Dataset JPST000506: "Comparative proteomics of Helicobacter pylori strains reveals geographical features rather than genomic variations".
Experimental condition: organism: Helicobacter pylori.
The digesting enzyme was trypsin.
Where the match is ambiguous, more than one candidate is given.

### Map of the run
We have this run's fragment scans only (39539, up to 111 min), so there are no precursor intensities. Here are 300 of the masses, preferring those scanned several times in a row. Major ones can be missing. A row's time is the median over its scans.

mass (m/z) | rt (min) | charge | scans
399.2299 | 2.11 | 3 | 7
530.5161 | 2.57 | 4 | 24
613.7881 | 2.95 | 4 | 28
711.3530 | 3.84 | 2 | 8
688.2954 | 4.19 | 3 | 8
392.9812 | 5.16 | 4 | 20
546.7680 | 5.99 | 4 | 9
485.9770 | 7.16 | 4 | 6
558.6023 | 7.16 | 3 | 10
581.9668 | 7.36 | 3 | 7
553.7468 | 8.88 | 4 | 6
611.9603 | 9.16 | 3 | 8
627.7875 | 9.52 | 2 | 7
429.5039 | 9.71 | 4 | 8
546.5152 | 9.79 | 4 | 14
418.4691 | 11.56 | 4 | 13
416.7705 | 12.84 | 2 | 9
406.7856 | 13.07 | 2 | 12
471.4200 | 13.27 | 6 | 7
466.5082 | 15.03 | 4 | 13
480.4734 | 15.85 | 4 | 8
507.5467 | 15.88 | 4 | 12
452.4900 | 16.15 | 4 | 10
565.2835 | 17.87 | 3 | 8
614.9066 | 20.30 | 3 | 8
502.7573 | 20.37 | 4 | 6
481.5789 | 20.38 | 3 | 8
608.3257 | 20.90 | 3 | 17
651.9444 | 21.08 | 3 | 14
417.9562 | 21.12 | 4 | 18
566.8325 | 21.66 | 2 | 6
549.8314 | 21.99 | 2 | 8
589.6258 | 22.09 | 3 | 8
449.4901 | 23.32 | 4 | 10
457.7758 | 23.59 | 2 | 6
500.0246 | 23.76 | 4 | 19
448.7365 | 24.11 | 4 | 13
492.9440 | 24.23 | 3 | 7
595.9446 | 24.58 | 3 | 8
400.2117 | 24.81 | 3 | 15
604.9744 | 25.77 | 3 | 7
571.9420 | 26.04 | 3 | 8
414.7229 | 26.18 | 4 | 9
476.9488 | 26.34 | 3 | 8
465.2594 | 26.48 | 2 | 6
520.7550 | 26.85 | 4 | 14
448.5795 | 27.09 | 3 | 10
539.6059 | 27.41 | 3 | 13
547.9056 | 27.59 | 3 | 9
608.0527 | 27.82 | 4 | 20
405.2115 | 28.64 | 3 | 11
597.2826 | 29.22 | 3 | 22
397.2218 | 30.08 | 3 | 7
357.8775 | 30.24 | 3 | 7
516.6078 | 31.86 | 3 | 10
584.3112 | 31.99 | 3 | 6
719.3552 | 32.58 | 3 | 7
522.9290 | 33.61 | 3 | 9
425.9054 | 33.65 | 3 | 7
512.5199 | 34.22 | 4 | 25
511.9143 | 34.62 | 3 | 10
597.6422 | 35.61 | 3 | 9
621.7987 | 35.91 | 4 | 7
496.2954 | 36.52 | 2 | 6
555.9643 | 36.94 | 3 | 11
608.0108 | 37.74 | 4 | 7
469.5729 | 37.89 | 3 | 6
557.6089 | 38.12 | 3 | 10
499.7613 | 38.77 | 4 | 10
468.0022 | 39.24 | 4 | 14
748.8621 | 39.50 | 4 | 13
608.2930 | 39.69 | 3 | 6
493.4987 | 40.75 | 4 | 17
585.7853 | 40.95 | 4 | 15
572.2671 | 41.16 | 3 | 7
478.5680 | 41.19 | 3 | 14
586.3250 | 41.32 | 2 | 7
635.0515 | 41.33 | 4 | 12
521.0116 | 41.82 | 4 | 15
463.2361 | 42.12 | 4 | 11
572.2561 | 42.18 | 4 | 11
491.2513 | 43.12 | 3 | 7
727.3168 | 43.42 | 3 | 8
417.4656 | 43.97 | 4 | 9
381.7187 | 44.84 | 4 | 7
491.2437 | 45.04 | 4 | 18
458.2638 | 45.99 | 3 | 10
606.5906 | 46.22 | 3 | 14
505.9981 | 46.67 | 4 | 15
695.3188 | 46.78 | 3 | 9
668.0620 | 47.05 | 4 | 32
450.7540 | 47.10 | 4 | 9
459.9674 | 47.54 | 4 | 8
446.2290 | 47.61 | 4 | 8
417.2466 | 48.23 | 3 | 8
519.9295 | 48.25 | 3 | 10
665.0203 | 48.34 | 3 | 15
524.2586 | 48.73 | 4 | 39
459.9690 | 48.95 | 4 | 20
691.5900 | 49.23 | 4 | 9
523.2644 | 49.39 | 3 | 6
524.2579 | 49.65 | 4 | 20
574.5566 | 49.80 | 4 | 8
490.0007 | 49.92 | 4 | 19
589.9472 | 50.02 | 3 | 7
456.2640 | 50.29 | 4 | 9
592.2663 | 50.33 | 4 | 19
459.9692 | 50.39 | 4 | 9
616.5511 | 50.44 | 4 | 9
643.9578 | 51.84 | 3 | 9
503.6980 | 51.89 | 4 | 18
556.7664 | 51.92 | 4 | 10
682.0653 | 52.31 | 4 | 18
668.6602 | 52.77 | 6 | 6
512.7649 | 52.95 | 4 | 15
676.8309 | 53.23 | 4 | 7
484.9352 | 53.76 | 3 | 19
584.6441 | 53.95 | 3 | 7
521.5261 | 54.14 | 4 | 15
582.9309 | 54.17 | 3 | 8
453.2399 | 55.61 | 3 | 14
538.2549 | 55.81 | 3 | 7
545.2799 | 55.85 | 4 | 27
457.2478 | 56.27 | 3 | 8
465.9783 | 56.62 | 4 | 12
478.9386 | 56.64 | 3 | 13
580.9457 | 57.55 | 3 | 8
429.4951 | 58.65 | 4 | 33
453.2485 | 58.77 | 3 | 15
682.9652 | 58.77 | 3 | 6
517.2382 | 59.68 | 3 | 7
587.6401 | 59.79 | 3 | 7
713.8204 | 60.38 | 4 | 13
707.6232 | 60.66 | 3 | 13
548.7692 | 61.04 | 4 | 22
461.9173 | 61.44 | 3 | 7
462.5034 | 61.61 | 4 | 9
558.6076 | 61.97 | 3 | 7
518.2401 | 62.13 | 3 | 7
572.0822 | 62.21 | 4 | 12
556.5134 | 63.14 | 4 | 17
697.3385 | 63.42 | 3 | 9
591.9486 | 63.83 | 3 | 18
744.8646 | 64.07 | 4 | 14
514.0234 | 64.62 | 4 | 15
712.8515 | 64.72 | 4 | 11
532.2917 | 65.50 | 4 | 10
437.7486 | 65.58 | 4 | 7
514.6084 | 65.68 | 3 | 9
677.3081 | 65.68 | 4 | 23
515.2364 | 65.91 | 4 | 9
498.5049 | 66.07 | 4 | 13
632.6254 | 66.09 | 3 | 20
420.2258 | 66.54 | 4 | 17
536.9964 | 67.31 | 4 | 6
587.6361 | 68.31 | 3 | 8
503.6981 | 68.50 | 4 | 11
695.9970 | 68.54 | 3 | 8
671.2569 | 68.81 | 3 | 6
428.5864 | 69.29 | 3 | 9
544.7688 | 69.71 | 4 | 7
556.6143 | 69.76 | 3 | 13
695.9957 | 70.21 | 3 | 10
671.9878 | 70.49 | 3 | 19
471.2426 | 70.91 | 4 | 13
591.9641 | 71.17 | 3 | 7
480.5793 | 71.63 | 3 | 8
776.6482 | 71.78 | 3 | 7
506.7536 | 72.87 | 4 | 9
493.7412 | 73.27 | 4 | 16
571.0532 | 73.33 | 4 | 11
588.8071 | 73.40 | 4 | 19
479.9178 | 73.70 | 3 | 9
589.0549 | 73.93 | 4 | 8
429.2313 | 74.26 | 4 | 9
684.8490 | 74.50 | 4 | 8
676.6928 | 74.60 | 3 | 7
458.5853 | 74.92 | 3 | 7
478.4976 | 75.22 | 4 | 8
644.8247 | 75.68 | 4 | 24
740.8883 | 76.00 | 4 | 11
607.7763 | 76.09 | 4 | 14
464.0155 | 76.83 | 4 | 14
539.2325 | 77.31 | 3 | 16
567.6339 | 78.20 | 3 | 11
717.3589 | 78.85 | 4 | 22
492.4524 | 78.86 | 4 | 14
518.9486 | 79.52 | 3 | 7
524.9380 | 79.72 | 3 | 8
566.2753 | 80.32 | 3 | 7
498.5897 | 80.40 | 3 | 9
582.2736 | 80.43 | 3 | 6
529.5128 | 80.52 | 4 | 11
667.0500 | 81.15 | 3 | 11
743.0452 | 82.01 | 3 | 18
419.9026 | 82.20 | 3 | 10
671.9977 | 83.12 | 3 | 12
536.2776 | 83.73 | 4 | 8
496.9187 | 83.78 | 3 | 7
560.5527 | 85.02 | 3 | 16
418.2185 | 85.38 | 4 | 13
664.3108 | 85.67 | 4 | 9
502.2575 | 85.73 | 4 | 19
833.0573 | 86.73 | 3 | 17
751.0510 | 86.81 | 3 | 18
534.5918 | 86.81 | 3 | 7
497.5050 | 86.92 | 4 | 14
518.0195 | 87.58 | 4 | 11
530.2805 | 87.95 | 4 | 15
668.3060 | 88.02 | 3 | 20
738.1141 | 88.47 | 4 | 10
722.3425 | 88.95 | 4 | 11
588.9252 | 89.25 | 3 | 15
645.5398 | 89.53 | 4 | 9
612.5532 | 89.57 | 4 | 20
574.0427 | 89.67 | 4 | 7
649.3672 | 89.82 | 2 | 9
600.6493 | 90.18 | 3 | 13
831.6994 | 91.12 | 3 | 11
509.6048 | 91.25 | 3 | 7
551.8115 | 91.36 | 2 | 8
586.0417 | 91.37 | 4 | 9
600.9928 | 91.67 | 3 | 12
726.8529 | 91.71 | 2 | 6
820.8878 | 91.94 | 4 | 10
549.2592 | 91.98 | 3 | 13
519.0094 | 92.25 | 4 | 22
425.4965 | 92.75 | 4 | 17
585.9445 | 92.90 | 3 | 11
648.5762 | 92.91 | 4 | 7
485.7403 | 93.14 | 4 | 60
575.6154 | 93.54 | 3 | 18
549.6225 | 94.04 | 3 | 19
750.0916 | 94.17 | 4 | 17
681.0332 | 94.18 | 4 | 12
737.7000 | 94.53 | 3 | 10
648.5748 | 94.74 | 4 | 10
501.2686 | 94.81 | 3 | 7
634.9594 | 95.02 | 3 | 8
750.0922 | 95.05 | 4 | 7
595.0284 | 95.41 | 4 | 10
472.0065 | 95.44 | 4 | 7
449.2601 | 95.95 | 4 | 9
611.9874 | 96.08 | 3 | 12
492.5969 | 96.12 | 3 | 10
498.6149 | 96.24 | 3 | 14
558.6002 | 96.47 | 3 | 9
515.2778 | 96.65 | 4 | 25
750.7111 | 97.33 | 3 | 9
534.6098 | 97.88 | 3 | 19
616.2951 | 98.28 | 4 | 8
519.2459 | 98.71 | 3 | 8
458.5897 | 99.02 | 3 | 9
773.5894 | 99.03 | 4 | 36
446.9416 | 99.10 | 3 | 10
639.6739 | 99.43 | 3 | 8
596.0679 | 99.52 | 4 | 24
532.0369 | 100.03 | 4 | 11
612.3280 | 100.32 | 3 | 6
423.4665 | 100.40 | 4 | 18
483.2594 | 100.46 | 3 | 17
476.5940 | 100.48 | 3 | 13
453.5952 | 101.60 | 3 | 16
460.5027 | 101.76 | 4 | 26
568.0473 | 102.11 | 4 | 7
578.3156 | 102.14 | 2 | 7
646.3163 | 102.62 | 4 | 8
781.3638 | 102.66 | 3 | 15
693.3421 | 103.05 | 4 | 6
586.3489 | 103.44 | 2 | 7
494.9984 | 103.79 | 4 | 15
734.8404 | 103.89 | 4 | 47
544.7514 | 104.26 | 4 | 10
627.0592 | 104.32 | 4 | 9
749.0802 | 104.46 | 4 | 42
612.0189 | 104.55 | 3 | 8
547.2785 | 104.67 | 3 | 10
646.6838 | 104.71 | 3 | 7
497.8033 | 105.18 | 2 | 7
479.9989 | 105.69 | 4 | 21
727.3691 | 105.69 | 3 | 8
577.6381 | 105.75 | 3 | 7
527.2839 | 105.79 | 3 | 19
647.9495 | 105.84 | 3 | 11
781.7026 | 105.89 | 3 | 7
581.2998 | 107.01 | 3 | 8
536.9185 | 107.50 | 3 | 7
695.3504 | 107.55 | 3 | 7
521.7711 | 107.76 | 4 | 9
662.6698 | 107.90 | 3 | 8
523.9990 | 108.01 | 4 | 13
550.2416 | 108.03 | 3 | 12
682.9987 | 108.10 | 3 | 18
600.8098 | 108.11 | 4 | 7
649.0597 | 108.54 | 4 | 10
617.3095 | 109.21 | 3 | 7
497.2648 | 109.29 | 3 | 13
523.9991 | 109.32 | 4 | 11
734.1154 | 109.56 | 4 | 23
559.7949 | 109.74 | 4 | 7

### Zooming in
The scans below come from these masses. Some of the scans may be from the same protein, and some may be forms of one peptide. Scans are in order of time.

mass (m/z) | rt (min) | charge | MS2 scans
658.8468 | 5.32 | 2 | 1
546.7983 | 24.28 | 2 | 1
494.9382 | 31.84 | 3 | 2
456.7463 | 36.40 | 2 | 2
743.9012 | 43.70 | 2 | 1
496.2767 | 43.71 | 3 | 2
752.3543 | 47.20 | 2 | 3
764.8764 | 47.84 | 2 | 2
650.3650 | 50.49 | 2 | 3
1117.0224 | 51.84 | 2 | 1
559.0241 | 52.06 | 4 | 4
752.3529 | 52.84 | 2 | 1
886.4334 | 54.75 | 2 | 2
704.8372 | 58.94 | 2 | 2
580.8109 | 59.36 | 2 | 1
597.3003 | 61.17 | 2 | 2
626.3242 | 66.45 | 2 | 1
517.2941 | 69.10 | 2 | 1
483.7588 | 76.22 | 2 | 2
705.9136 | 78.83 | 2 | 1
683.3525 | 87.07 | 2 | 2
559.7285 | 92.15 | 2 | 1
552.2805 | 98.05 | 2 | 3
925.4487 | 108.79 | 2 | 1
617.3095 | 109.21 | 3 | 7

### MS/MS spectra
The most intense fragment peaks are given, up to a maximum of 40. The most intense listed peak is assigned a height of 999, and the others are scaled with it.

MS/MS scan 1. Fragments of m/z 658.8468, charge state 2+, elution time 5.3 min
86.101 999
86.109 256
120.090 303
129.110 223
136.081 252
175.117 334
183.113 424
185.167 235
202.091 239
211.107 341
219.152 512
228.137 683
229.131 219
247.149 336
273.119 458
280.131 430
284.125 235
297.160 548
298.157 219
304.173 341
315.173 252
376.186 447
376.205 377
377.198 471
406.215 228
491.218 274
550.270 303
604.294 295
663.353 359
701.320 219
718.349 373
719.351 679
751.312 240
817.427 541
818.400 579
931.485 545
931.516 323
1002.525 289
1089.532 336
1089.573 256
Fragment matches: 175.12 = y(1); 211.11 = b(2)-NH3; 228.14 = b(2); 273.12 = int(NSA); 297.16 = b(3)-H2O; 315.17 = b(3); 376.19 = y(3); 491.22 = y(4); 604.29 = y(5); 701.32 = y(6)-H2O; 719.35 = y(6); 818.40 = y(7); 931.49 = y(8); 1002.53 = y(9); 1089.57 = y(10)
Leading candidate: LNSALVN[Deamidated]LDNSR (favoured)
From: Dentin sialophosphopreproprotein (F7218_01960, A0A7K1NZ44), if the peptide is right

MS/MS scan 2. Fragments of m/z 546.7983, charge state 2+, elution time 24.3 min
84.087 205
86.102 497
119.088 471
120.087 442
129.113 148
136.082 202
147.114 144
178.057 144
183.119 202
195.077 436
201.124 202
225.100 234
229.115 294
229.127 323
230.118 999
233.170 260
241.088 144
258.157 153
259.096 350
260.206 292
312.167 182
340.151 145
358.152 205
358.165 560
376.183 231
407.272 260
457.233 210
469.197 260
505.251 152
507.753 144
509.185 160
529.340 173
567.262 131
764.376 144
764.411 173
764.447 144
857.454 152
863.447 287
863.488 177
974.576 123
Fragment matches: 147.11 = y(1); 230.12 = b(2); 260.21 = y(2); 312.17 = b(3)-NH3; 340.15 = int(VEE-H2O); 358.17 = int(VEE); 407.27 = y(3); 457.23 = int(VEEV); 764.41 = y(6); 863.49 = y(7)
Leading candidate: TQVEEVFLK (secure)
From: Motility associated factor glycosyltransferase family protein (F7218_01795, A0A7K1NYX0)

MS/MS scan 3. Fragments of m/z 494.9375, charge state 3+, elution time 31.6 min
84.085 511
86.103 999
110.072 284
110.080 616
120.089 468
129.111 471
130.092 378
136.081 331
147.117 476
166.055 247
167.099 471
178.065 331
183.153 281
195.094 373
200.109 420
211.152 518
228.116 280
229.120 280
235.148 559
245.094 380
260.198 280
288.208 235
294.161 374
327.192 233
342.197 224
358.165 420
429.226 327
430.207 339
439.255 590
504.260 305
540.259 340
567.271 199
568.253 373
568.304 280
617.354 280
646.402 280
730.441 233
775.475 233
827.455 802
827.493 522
Fragment matches: 110.07 = imm. H; 147.12 = y(1); 200.11 = b(2); 260.20 = y(2); 504.26 = y(4); 617.35 = y(5); 730.44 = y(6); 827.49 = y(7)
Leading candidate: AQYVGHPLLDEIK (secure)
From: Lipid-A-disaccharide synthase (lpxB, A0AAD1G459)

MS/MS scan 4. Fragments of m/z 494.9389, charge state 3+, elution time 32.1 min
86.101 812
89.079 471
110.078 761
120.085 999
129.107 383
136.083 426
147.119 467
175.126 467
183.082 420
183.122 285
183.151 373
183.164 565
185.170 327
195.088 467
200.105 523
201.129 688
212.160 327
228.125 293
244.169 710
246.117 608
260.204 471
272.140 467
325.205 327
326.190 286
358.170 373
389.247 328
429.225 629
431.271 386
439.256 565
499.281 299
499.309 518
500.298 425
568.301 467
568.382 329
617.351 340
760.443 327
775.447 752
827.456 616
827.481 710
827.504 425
The same precursor as scan 3. Recurring here: that scan's b(2), y(1), y(2), y(5) and y(7).
Fragment matches: 129.11 = y(1)-H2O; 147.12 = y(1); 183.08 = b(2)-NH3; 200.11 = b(2); 260.20 = y(2); 389.25 = y(3); 617.35 = y(5); 827.48 = y(7)
Leading candidate: AQYVGHPLLDEIK (secure)
From: Lipid-A-disaccharide synthase (lpxB, A0AAD1G459)

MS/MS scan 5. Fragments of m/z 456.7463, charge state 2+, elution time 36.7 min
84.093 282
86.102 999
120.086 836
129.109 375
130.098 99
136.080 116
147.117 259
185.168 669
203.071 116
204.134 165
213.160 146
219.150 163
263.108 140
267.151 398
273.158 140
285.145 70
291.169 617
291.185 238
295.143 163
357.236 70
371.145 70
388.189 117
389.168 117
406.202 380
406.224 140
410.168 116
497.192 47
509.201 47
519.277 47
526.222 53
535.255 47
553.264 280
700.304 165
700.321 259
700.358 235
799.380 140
Fragment matches: 147.12 = y(1); 185.17 = a(2); 203.07 = int(DS); 204.13 = y(2); 213.16 = b(2); 263.11 = int(FD); 267.15 = int(FF-CO); 273.16 = y(3)-H2O; 291.17 = y(3); 295.14 = int(FF); 388.19 = y(4)-H2O; 389.17 = y(4)-NH3; 406.20 = y(4); 410.17 = int(FFD); 535.26 = y(5)-H2O; 553.26 = y(5); 700.32 = y(6); 799.38 = y(7)
Leading candidate: IVFFDSGK (secure)
From: Probable ABC transporter ATP-binding protein PEB1C (HG562_05705, A0AAE7P8C7)

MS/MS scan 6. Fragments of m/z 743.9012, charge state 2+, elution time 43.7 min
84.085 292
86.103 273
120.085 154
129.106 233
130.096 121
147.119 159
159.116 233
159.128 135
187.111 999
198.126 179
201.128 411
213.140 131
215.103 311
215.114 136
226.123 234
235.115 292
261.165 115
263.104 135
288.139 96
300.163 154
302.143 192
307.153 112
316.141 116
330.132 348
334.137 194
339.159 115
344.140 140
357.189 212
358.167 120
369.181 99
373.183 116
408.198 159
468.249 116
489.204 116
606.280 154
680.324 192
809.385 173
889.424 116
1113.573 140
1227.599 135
Fragment matches: 129.11 = y(1)-H2O; 357.19 = y(6)-H2O++; 468.25 = b(4)-NH3; 1113.57 = b(10); 1227.60 = b(11)
Leading candidate: KLENLSAEIDNIK (uncertain)
From: Motility associated factor glycosyltransferase family protein (F7218_01795, A0A7K1NYX0), if the peptide is right

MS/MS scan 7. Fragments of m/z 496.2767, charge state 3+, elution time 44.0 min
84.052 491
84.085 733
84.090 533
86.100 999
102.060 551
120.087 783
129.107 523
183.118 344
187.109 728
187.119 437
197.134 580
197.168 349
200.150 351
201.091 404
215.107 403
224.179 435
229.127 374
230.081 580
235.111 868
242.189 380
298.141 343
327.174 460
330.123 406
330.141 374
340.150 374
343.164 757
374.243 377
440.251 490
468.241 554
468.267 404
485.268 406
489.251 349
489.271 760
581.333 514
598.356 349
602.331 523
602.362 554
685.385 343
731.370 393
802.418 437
Fragment matches: 224.18 = b(2)-H2O; 242.19 = b(2); 343.16 = int(IDN); 374.24 = y(3); 468.24 = b(4)-NH3; 485.27 = b(4); 489.27 = y(4); 581.33 = b(5)-NH3; 598.36 = b(5); 602.36 = y(5); 685.39 = b(6); 731.37 = y(6); 802.42 = y(7)
Leading candidate: KLENLSAEIDNIK (secure)
From: Motility associated factor glycosyltransferase family protein (F7218_01795, A0A7K1NYX0)

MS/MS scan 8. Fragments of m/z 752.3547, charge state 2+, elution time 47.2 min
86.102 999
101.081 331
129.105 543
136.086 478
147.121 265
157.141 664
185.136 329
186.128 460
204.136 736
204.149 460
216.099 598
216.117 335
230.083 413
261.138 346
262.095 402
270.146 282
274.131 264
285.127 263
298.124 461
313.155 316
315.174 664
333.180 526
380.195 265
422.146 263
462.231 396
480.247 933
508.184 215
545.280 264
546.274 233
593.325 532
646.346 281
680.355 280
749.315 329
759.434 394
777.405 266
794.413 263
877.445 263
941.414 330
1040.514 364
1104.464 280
Fragment matches: 129.11 = y(1)-H2O; 204.14 = y(2); 315.17 = y(3)-H2O; 333.18 = y(3); 462.23 = y(4)-H2O; 480.25 = y(4); 545.28 = b(5)-H2O; 546.27 = b(5)-NH3; 593.33 = y(5); 680.36 = y(6); 777.41 = y(7)-NH3; 794.41 = y(7); 877.45 = y(8)-CH4SO; 941.41 = y(8); 1040.51 = y(9)-CH4SO; 1104.46 = y(9)
Leading candidate: ALSQYM[Oxidation]NSLFEGK (secure)
From: Chemotaxis protein (HG562_00790, A0AAE7PHN8)

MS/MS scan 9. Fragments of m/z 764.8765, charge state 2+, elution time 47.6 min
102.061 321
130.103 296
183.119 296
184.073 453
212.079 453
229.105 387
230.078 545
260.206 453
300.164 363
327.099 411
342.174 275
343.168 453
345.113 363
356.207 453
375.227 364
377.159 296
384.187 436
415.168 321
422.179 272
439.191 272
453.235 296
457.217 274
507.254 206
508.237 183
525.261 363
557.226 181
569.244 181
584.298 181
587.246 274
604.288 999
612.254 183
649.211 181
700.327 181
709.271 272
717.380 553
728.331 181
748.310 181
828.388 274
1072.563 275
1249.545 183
Fragment matches: 260.21 = y(2); 343.17 = b(3); 345.11 = int(DND); 375.23 = y(3); 439.19 = b(4)-H2O; 457.22 = b(4); 587.25 = y(5)-NH3; 604.29 = y(5); 700.33 = y(6)-NH3; 717.38 = y(6); 828.39 = y(7)-NH3; 1072.56 = y(9)
Leading candidate: LDNNLNQLDNDLK (secure)
From: Dentin sialophosphopreproprotein (F7218_01960, A0A7K1NZ44)

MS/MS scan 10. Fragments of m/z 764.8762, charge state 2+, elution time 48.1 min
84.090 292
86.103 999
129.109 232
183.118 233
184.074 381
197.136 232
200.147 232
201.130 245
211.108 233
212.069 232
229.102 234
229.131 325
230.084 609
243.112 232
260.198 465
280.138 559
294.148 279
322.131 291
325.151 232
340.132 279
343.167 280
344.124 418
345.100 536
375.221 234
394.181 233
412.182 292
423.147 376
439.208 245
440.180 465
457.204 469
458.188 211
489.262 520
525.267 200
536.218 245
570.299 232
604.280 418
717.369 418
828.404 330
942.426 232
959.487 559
Same precursor as scan 9. Recurring here: that scan's b(3), y(2), y(3), y(5) and y(6).
Fragment matches: 201.13 = a(2); 211.11 = b(2)-H2O; 243.11 = int(NQ); 260.20 = y(2); 325.15 = b(3)-H2O; 343.17 = b(3); 344.12 = int(DNN); 345.10 = int(DND); 375.22 = y(3); 439.21 = b(4)-H2O; 440.18 = b(4)-NH3; 457.20 = b(4); 458.19 = int(LDND); 489.26 = y(4); 570.30 = b(5); 604.28 = y(5); 717.37 = y(6); 828.40 = y(7)-NH3; 942.43 = y(8)-NH3; 959.49 = y(8)
Leading candidate: LDNNLNQLDNDLK (secure)
From: Dentin sialophosphopreproprotein (F7218_01960, A0A7K1NZ44)

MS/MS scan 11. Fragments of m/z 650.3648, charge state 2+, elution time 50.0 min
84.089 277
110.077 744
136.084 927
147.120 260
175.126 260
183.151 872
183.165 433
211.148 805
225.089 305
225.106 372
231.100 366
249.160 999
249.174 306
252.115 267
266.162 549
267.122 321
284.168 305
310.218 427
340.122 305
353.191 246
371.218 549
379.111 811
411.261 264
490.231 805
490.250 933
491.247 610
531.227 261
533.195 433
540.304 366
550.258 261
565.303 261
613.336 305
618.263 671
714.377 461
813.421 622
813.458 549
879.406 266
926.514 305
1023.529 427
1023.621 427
Fragment matches: 147.12 = y(1); 249.16 = a(2); 266.16 = y(2)-H2O; 284.17 = y(2); 310.22 = int(PLV); 353.19 = y(3)-H2O; 371.22 = y(3); 411.26 = int(PLVT); 540.30 = int(PLVTE); 613.34 = y(5); 714.38 = y(6); 813.46 = y(7); 926.51 = y(8); 1023.62 = y(9)
Leading candidate: YIPLVTEISHK (uncertain) / YIPIVTEISHK (uncertain)
Leucine and isoleucine cannot be told apart here.
From: Glycosyltransferase family 4 protein (RGC53_07540, A0AAW8XEE8)

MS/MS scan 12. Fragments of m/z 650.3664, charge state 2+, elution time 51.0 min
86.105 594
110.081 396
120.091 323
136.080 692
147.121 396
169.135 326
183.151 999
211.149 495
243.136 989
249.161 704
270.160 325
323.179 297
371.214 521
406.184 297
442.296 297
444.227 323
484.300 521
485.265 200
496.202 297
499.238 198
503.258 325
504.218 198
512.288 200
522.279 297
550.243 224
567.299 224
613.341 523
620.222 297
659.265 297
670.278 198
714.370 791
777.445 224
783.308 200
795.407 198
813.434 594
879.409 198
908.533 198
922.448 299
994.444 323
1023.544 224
Fragment matches: 136.08 = a(1); 249.16 = a(2); 371.21 = y(3); 484.30 = y(4); 512.29 = y(9)++; 613.34 = y(5); 714.37 = y(6); 795.41 = y(7)-H2O; 813.43 = y(7); 908.53 = y(8)-H2O; 1023.54 = y(9)
Leading candidate: YIPLVTEISHK (uncertain) / YIPIVTEISHK (uncertain)
Leucine and isoleucine cannot be told apart here.
From: Glycosyltransferase family 4 protein (RGC53_07540, A0AAW8XEE8)

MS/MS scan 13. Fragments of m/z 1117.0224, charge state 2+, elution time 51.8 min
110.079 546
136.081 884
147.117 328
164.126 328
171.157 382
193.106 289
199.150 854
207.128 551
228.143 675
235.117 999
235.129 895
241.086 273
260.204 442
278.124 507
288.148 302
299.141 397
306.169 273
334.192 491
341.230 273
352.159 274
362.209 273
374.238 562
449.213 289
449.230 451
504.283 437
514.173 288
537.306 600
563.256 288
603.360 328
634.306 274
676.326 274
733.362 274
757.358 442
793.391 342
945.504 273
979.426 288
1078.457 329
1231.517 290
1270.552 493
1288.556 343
Fragment matches: 147.12 = y(1); 199.15 = b(2); 260.20 = y(2); 334.19 = int(PHV); 352.16 = int(HVD); 374.24 = y(3); 449.21 = int(PHVD); 504.28 = b(5); 537.31 = y(4); 563.26 = int(PHVDN); 603.36 = b(6); 757.36 = y(6); 945.50 = b(9); 1231.52 = y(10); 1270.55 = y(11)-H2O; 1288.56 = y(11)
Leading candidate: VVAPHVDNLGSEEEGYYNLK (secure)
From: Glycosyltransferase family 4 protein (RGC53_07540, A0AAW8XEE8)

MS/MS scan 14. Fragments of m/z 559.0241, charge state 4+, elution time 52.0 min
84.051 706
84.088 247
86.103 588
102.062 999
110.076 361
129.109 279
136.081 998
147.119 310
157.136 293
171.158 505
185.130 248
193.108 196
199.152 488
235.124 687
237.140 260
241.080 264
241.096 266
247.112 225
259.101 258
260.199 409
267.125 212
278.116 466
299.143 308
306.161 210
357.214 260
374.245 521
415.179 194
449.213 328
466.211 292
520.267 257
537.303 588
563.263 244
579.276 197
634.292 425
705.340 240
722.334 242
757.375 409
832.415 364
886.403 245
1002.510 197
Same neutral mass as scan 13, in a different charge state and at about the same time. The peaks in common include scan 13's y(2), y(3), y(4) and y(6).
Fragment matches: 260.20 = y(2); 357.21 = y(3)-NH3; 374.25 = y(3); 449.21 = int(PHVD); 520.27 = y(4)-NH3; 537.30 = y(4); 757.38 = y(6); 832.42 = b(8); 886.40 = y(7); 1002.51 = b(10)
Leading candidate: VVAPHVDNLGSEEEGYYNLK (probable)
From: Glycosyltransferase family 4 protein (RGC53_07540, A0AAW8XEE8)

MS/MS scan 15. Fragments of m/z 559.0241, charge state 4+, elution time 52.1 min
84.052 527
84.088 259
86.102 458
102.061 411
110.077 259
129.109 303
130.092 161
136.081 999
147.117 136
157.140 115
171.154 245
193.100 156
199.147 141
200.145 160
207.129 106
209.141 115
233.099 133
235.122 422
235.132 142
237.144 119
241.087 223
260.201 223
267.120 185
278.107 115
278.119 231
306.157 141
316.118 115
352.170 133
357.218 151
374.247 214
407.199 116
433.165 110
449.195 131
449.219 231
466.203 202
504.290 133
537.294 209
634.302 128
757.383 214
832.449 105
The same precursor as scan 14 and at about the same time. Recurring here: that scan's y(2), y(3), y(4) and y(6).
Fragment matches: 130.09 = y(1)-NH3; 147.12 = y(1); 171.15 = a(2); 199.15 = b(2); 260.20 = y(2); 306.16 = int(APH); 316.12 = int(EEG); 352.17 = int(HVD); 357.22 = y(3)-NH3; 374.25 = y(3); 449.22 = int(PHVD); 504.29 = b(5); 537.29 = y(4); 757.38 = y(6); 832.45 = b(8)
Leading candidate: VVAPHVDNLGSEEEGYYNLK (probable)
From: Glycosyltransferase family 4 protein (RGC53_07540, A0AAW8XEE8)

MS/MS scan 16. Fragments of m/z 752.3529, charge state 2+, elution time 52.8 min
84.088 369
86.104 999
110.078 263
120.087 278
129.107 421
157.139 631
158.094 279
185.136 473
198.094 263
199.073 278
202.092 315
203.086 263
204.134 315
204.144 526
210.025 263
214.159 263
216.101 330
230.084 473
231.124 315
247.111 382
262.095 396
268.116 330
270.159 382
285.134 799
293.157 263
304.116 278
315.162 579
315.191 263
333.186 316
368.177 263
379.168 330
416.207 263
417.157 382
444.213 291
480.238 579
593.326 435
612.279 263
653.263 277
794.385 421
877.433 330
Same precursor as scan 8, but 6 min later. Shared peaks include that scan's y(2), y(3), y(4) and y(5).
Fragment matches: 157.14 = a(2); 204.13 = y(2); 315.16 = y(3)-H2O; 333.19 = y(3); 480.24 = y(4); 593.33 = y(5); 794.39 = y(7); 877.43 = y(8)-CH4SO
Leading candidate: ALSQYM[Oxidation]NSLFEGK (probable)
From: Chemotaxis protein (HG562_00790, A0AAE7PHN8)

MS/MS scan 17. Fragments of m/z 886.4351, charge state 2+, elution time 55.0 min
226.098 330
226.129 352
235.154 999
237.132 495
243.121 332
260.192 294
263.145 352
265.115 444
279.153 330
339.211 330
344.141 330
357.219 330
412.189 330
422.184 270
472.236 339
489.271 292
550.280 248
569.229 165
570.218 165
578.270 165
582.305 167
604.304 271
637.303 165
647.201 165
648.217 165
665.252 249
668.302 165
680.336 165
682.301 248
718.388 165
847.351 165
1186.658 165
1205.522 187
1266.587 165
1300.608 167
Fragment matches: 260.19 = y(2); 339.21 = b(3)-H2O; 357.22 = b(3); 472.24 = b(4); 489.27 = y(4); 604.30 = y(5); 682.30 = b(6)-H2O; 1266.59 = b(11)-NH3; 1300.61 = y(11)
Leading candidate: DKLDNNLNQLDNDLK (probable)
From: Dentin sialophosphopreproprotein (F7218_01960, A0A7K1NZ44)

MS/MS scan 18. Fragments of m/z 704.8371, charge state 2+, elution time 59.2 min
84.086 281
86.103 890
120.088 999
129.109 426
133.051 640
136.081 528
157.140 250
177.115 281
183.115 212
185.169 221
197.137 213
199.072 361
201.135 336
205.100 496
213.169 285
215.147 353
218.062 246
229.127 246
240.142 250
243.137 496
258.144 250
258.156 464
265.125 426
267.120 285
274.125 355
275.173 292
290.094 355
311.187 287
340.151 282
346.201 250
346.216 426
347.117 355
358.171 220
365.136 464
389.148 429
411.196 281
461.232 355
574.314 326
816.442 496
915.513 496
Fragment matches: 205.10 = b(2); 258.14 = y(2)-NH3; 275.17 = y(2); 346.20 = y(3); 347.12 = b(3)-H2O; 365.14 = b(3); 389.15 = int(C[Carbamidomethyl]EV); 461.23 = y(4); 574.31 = y(5); 816.44 = y(7); 915.51 = y(8)
Leading candidate: FGC[Carbamidomethyl]EVLELDAQK (secure)
From: Thymidylate kinase (tmk, A0AAE7P669)

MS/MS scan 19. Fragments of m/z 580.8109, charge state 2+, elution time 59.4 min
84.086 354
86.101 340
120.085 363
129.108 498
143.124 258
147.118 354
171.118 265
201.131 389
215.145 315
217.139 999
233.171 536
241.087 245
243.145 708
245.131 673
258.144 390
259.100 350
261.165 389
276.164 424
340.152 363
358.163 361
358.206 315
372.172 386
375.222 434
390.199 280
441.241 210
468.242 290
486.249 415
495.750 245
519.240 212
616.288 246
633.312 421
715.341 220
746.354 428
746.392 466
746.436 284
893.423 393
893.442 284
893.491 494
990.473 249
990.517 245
Fragment matches: 147.12 = y(1); 171.12 = b(2); 258.14 = y(2)-H2O; 276.16 = y(2); 340.15 = int(EEV-H2O); 358.16 = int(EEV); 358.21 = y(3)-NH3; 372.17 = int(LEE); 375.22 = y(3); 390.20 = int(FLE); 486.25 = y(4)-H2O; 495.75 = y(8)++; 519.24 = int(FLEE); 616.29 = y(5)-NH3; 633.31 = y(5); 746.39 = y(6); 893.44 = y(7); 990.52 = y(8)
Leading candidate: VAPFLEEVEK (secure)
From: Motility associated factor glycosyltransferase family protein (F7218_01795, A0A7K1NYX0)

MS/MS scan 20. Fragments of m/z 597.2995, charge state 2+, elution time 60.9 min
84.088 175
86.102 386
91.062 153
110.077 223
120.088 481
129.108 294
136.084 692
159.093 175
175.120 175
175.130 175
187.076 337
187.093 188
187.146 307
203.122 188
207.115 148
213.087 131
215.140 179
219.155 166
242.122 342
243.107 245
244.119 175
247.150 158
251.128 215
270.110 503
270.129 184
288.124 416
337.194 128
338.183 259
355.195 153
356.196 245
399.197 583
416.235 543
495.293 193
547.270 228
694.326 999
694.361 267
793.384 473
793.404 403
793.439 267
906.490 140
Fragment matches: 175.12 = y(1); 187.08 = b(2); 270.11 = b(3)-H2O; 288.12 = b(3); 399.20 = y(4)-NH3; 416.24 = y(4); 547.27 = y(5); 694.33 = y(6); 793.40 = y(7); 906.49 = y(8)
Leading candidate: GETLVFMPGSR (secure)
From: Lipid-A-disaccharide synthase (lpxB, A0AAD1G459)

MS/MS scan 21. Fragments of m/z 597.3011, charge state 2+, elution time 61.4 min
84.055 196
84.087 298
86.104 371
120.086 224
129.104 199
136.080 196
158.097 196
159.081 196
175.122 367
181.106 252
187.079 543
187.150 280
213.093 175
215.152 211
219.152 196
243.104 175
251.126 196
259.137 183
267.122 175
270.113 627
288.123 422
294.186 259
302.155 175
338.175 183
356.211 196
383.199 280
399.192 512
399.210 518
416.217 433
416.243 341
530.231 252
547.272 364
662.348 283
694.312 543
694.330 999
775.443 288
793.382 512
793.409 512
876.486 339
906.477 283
Same precursor as scan 20. Shared peaks include scan 20's b(2), b(3), y(1), y(5), y(6), y(7) and y(8).
Fragment matches: 158.10 = y(1)-NH3; 159.08 = a(2); 175.12 = y(1); 187.08 = b(2); 270.11 = b(3)-H2O; 288.12 = b(3); 302.16 = y(3)-NH3; 383.20 = b(4)-H2O; 399.19 = y(4)-NH3; 416.22 = y(4); 530.23 = y(5)-NH3; 547.27 = y(5); 694.33 = y(6); 793.41 = y(7); 906.48 = y(8)
Leading candidate: GETLVFMPGSR (secure)
From: Lipid-A-disaccharide synthase (lpxB, A0AAD1G459)

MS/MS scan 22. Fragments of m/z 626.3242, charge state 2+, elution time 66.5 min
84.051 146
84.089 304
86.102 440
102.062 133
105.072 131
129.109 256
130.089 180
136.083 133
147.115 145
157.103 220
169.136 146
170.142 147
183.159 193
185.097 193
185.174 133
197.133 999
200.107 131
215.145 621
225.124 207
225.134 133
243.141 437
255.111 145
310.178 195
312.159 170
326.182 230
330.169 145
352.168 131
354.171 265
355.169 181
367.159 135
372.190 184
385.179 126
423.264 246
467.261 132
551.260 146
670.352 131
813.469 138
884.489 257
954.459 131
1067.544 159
Fragment matches: 130.09 = y(1)-NH3; 147.12 = y(1); 157.10 = a(2); 185.10 = b(2); 310.18 = y(2); 423.26 = y(3); 954.46 = y(8); 1067.54 = y(9)
Leading candidate: SPLDSSLELYK (secure)
From: Motility associated factor glycosyltransferase family protein (F7218_01795, A0A7K1NYX0)

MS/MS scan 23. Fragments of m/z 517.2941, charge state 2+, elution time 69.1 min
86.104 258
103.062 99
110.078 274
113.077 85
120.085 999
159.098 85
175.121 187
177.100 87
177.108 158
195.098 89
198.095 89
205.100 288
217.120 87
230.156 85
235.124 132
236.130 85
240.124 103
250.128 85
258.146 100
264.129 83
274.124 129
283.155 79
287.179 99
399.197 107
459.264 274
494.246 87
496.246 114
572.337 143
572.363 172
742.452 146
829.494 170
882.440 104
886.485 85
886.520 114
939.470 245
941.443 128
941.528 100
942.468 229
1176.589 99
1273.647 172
Fragment matches: 120.09 = a(1); 175.12 = y(1); 177.10 = a(2); 205.10 = b(2); 258.15 = int(SGI); 264.13 = a(3); 274.12 = b(3)-H2O; 459.26 = y(4); 572.36 = y(5); 742.45 = y(7); 829.49 = y(8); 886.52 = y(9)
Leading candidate: FGSGILGNLR (secure)
From: Dentin sialophosphopreproprotein (F7218_01960, A0A7K1NZ44)

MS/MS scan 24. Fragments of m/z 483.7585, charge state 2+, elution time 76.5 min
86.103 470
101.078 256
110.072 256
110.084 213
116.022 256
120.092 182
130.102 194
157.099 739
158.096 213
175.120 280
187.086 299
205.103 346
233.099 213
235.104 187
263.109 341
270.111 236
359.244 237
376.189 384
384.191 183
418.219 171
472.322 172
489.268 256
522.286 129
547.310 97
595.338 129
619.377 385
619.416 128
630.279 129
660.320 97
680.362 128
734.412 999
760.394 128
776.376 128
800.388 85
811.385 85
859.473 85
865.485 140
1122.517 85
Fragment matches: 158.10 = y(1)-NH3; 175.12 = y(1); 205.10 = a(2); 233.10 = b(2); 359.24 = y(3); 376.19 = int(DFL); 472.32 = y(4); 489.27 = int(DFLI); 619.38 = y(5); 734.41 = y(6); 865.49 = y(7)
Leading candidate: TMDFLIAR (secure)
From: Lipid-A-disaccharide synthase (lpxB, A0AAD1G459)

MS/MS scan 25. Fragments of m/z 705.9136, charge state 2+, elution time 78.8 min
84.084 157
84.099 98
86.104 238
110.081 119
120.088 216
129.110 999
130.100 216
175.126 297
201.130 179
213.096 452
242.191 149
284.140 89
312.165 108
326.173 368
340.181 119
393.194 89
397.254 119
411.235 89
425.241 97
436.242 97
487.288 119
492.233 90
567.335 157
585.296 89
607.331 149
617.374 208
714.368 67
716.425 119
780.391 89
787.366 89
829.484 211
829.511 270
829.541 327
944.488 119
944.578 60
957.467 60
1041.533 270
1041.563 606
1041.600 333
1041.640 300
Fragment matches: 84.08 = imm. K-NH3; 175.13 = y(1); 617.37 = y(5); 716.43 = y(6); 829.51 = y(7); 944.58 = y(8); 1041.60 = y(9)
Leading candidate: AGIKPDIVLSLER (secure)
From: Motility associated factor glycosyltransferase family protein (F7218_01795, A0A7K1NYX0)

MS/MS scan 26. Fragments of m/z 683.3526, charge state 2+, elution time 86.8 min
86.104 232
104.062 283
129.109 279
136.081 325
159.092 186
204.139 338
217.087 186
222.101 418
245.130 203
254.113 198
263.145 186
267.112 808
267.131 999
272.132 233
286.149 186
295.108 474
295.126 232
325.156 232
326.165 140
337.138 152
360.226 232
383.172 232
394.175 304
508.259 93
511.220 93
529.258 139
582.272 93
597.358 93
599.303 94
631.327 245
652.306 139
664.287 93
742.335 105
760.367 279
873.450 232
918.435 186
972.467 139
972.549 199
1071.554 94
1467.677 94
Fragment matches: 204.14 = y(2); 267.11 = a(2); 295.11 = b(2); 360.23 = y(4); 394.18 = b(3); 631.33 = y(7); 742.34 = y(8)-H2O; 760.37 = y(8); 873.45 = y(9); 972.55 = y(10); 1071.55 = y(11)
Leading candidate: MYVVLEGVDGVGK (secure)
From: Thymidylate kinase (tmk, A0AAE7P669)

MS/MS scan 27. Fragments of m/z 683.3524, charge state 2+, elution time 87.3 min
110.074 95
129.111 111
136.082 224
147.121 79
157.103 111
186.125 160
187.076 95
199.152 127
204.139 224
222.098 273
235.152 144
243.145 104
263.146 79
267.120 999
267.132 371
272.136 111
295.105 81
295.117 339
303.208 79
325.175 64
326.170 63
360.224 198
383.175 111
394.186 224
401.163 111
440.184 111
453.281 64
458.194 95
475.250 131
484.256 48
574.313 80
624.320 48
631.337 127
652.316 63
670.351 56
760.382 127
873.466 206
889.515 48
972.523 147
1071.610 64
The same precursor as scan 26. The peaks in common include that scan's b(2), y(2), y(4), y(7), y(8) and y(9).
Fragment matches: 186.13 = y(2)-H2O; 204.14 = y(2); 267.12 = a(2); 295.11 = b(2); 303.21 = y(3); 360.22 = y(4); 394.19 = b(3); 401.16 = int(EGVD); 475.25 = y(5); 574.31 = y(6); 631.34 = y(7); 760.38 = y(8); 873.47 = y(9); 972.52 = y(10); 1071.61 = y(11)
Leading candidate: MYVVLEGVDGVGK (secure)
From: Thymidylate kinase (tmk, A0AAE7P669)

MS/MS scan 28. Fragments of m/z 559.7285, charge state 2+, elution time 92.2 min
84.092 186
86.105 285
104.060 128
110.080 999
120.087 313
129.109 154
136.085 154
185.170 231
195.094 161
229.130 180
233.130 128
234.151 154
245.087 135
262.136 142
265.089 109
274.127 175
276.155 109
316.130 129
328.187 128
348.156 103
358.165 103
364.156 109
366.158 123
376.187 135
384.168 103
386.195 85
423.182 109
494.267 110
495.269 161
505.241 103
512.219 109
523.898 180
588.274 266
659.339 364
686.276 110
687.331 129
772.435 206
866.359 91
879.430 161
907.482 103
Fragment matches: none
Leading candidate: not identified

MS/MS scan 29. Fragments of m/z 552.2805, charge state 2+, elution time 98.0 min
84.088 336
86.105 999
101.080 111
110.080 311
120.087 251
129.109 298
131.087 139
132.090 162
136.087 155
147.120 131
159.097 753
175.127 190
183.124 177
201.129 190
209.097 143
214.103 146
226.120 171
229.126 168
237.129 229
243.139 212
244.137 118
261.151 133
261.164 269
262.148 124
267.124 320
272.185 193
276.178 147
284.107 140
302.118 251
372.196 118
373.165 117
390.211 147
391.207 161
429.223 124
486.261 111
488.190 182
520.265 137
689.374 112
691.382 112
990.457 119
Fragment matches: 147.12 = y(1); 159.10 = imm. W; 201.13 = a(2); 229.13 = b(2); 243.14 = y(4)-H2O++; 244.14 = y(2)-NH3; 261.15 = y(2); 372.20 = y(3)-H2O; 373.17 = y(3)-NH3; 390.21 = y(3); 429.22 = y(6)-H2O++; 486.26 = y(4)-NH3; 689.37 = y(5); 990.46 = y(7)
Leading candidate: IDWWLENK (secure)
From: Glycosyltransferase family 4 protein (RGC53_07540, A0AAW8XEE8)

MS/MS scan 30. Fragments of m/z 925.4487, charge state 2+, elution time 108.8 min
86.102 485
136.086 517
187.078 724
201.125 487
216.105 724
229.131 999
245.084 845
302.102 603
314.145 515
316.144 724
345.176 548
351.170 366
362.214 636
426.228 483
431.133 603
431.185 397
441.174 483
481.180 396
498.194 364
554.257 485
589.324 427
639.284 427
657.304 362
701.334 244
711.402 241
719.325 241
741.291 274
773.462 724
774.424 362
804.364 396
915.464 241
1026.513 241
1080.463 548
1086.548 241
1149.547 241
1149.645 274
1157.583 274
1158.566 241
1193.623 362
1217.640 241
Fragment matches: 201.13 = a(2); 345.18 = y(3)-NH3; 362.21 = y(3); 589.32 = y(5); 639.28 = b(6)-H2O; 657.30 = b(6); 915.46 = y(8)-H2O; 1193.62 = y(10)
Leading candidate: IDEGEILFENTNLNTK (uncertain)
From: Probable ABC transporter ATP-binding protein PEB1C (HG562_05705, A0AAE7P8C7), if the peptide is right

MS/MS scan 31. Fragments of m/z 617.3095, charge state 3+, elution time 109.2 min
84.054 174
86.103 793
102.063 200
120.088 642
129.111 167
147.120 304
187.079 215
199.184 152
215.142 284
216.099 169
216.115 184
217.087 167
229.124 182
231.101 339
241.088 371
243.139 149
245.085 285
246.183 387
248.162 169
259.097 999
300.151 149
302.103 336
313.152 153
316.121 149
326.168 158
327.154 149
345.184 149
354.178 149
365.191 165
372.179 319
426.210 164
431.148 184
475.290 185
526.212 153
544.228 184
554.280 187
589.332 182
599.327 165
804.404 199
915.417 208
Fragment matches: 229.12 = b(2); 248.16 = y(2); 345.18 = y(3)-NH3; 475.29 = y(4); 526.21 = b(5)-H2O; 544.23 = b(5); 589.33 = y(5)
Leading candidate: IDEGEILFENTNLNTK (probable)
From: Probable ABC transporter ATP-binding protein PEB1C (HG562_05705, A0AAE7P8C7)

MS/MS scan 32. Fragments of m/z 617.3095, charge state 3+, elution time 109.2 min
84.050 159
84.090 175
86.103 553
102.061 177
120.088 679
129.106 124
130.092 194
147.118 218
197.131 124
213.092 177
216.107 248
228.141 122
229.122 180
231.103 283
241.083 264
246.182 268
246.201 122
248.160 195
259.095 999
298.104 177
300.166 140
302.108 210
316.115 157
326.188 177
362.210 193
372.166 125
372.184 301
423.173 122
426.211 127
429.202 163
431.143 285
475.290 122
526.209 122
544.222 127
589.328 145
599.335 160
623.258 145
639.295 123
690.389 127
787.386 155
The same precursor as scan 31 and at about the same time. The peaks in common include scan 31's b(2), b(5), y(2), y(4) and y(5).
Fragment matches: 129.11 = y(1)-H2O; 130.09 = y(1)-NH3; 147.12 = y(1); 229.12 = b(2); 248.16 = y(2); 362.21 = y(3); 475.29 = y(4); 526.21 = b(5)-H2O; 544.22 = b(5); 589.33 = y(5); 639.30 = b(6)-H2O; 690.39 = y(6); 787.39 = y(7)-NH3
Leading candidate: IDEGEILFENTNLNTK (secure)
From: Probable ABC transporter ATP-binding protein PEB1C (HG562_05705, A0AAE7P8C7)

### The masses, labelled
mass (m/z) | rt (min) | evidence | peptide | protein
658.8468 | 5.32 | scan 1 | LNSALVN[Deamidated]LDNSR (uncertain) | Dentin sialophosphopreproprotein (A0A7K1NZ44), if the peptide is right
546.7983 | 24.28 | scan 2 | TQVEEVFLK | Motility associated factor glycosyltransferase family protein (A0A7K1NYX0)
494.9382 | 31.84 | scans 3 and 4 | AQYVGHPLLDEIK | lpxB
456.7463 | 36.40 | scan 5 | IVFFDSGK | Probable ABC transporter ATP-binding protein PEB1C (A0AAE7P8C7)
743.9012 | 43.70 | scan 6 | KLENLSAEIDNIK (uncertain) | Motility associated factor glycosyltransferase family protein (A0A7K1NYX0), if the peptide is right
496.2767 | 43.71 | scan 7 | KLENLSAEIDNIK | Motility associated factor glycosyltransferase family protein (A0A7K1NYX0)
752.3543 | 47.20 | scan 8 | ALSQYM[Oxidation]NSLFEGK | Chemotaxis protein (A0AAE7PHN8)
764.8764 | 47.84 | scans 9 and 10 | LDNNLNQLDNDLK | Dentin sialophosphopreproprotein (A0A7K1NZ44)
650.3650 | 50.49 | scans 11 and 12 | YIPLVTEISHK (I or L uncertain) | Glycosyltransferase family 4 protein (A0AAW8XEE8)
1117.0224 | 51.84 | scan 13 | VVAPHVDNLGSEEEGYYNLK | Glycosyltransferase family 4 protein (A0AAW8XEE8)
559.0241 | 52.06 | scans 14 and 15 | VVAPHVDNLGSEEEGYYNLK | Glycosyltransferase family 4 protein (A0AAW8XEE8)
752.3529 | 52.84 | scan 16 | ALSQYM[Oxidation]NSLFEGK | Chemotaxis protein (A0AAE7PHN8)
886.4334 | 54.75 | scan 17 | DKLDNNLNQLDNDLK | Dentin sialophosphopreproprotein (A0A7K1NZ44)
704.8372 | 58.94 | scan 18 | FGC[Carbamidomethyl]EVLELDAQK | tmk
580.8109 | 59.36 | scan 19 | VAPFLEEVEK | Motility associated factor glycosyltransferase family protein (A0A7K1NYX0)
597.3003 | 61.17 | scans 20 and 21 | GETLVFMPGSR | lpxB
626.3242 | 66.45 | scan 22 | SPLDSSLELYK | Motility associated factor glycosyltransferase family protein (A0A7K1NYX0)
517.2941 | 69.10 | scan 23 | FGSGILGNLR | Dentin sialophosphopreproprotein (A0A7K1NZ44)
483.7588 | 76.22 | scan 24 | TMDFLIAR | lpxB
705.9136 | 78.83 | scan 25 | AGIKPDIVLSLER | Motility associated factor glycosyltransferase family protein (A0A7K1NYX0)
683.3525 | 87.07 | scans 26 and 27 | MYVVLEGVDGVGK | tmk
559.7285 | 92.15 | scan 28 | unlabelled | -
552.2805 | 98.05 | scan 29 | IDWWLENK | Glycosyltransferase family 4 protein (A0AAW8XEE8)
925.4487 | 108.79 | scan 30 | IDEGEILFENTNLNTK (uncertain) | Probable ABC transporter ATP-binding protein PEB1C (A0AAE7P8C7), if the peptide is right
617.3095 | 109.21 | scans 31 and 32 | IDEGEILFENTNLNTK | Probable ABC transporter ATP-binding protein PEB1C (A0AAE7P8C7)

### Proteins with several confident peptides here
- Scans 2, 7, 19, 22 and 25: 5 peptides of Motility associated factor glycosyltransferase family protein (F7218_01795, A0A7K1NYX0). These scans cover residues 58-68, 272-284, 507-525 and 539-551 of its 628 residues. Scan 6 may belong here too.
- Scans 3, 4, 20, 21 and 24: 3 peptides of Lipid-A-disaccharide synthase (lpxB, A0AAD1G459). These scans cover residues 144-156, 164-174 and 267-274 of its 360 residues.
- Scans 5, 31 and 32: 2 peptides of Probable ABC transporter ATP-binding protein PEB1C (HG562_05705, A0AAE7P8C7). These scans cover residues 56-71 and 209-216 of its 248 residues. Scan 30 may belong here too.
- Scans 9, 10, 17 and 23: 3 peptides of Dentin sialophosphopreproprotein (F7218_01960, A0A7K1NZ44). These scans cover residues 79-88 and 354-368 of its 607 residues. Scan 1 may belong here too.
- Scans 11, 12, 13, 14, 15 and 29: 3 peptides of Glycosyltransferase family 4 protein (RGC53_07540, A0AAW8XEE8). These scans cover residues 37-56, 59-69 and 334-341 of its 389 residues.
- Scans 18, 26 and 27: 2 peptides of Thymidylate kinase (tmk, A0AAE7P669). These scans cover residues 1-13 and 163-174 of its 191 residues.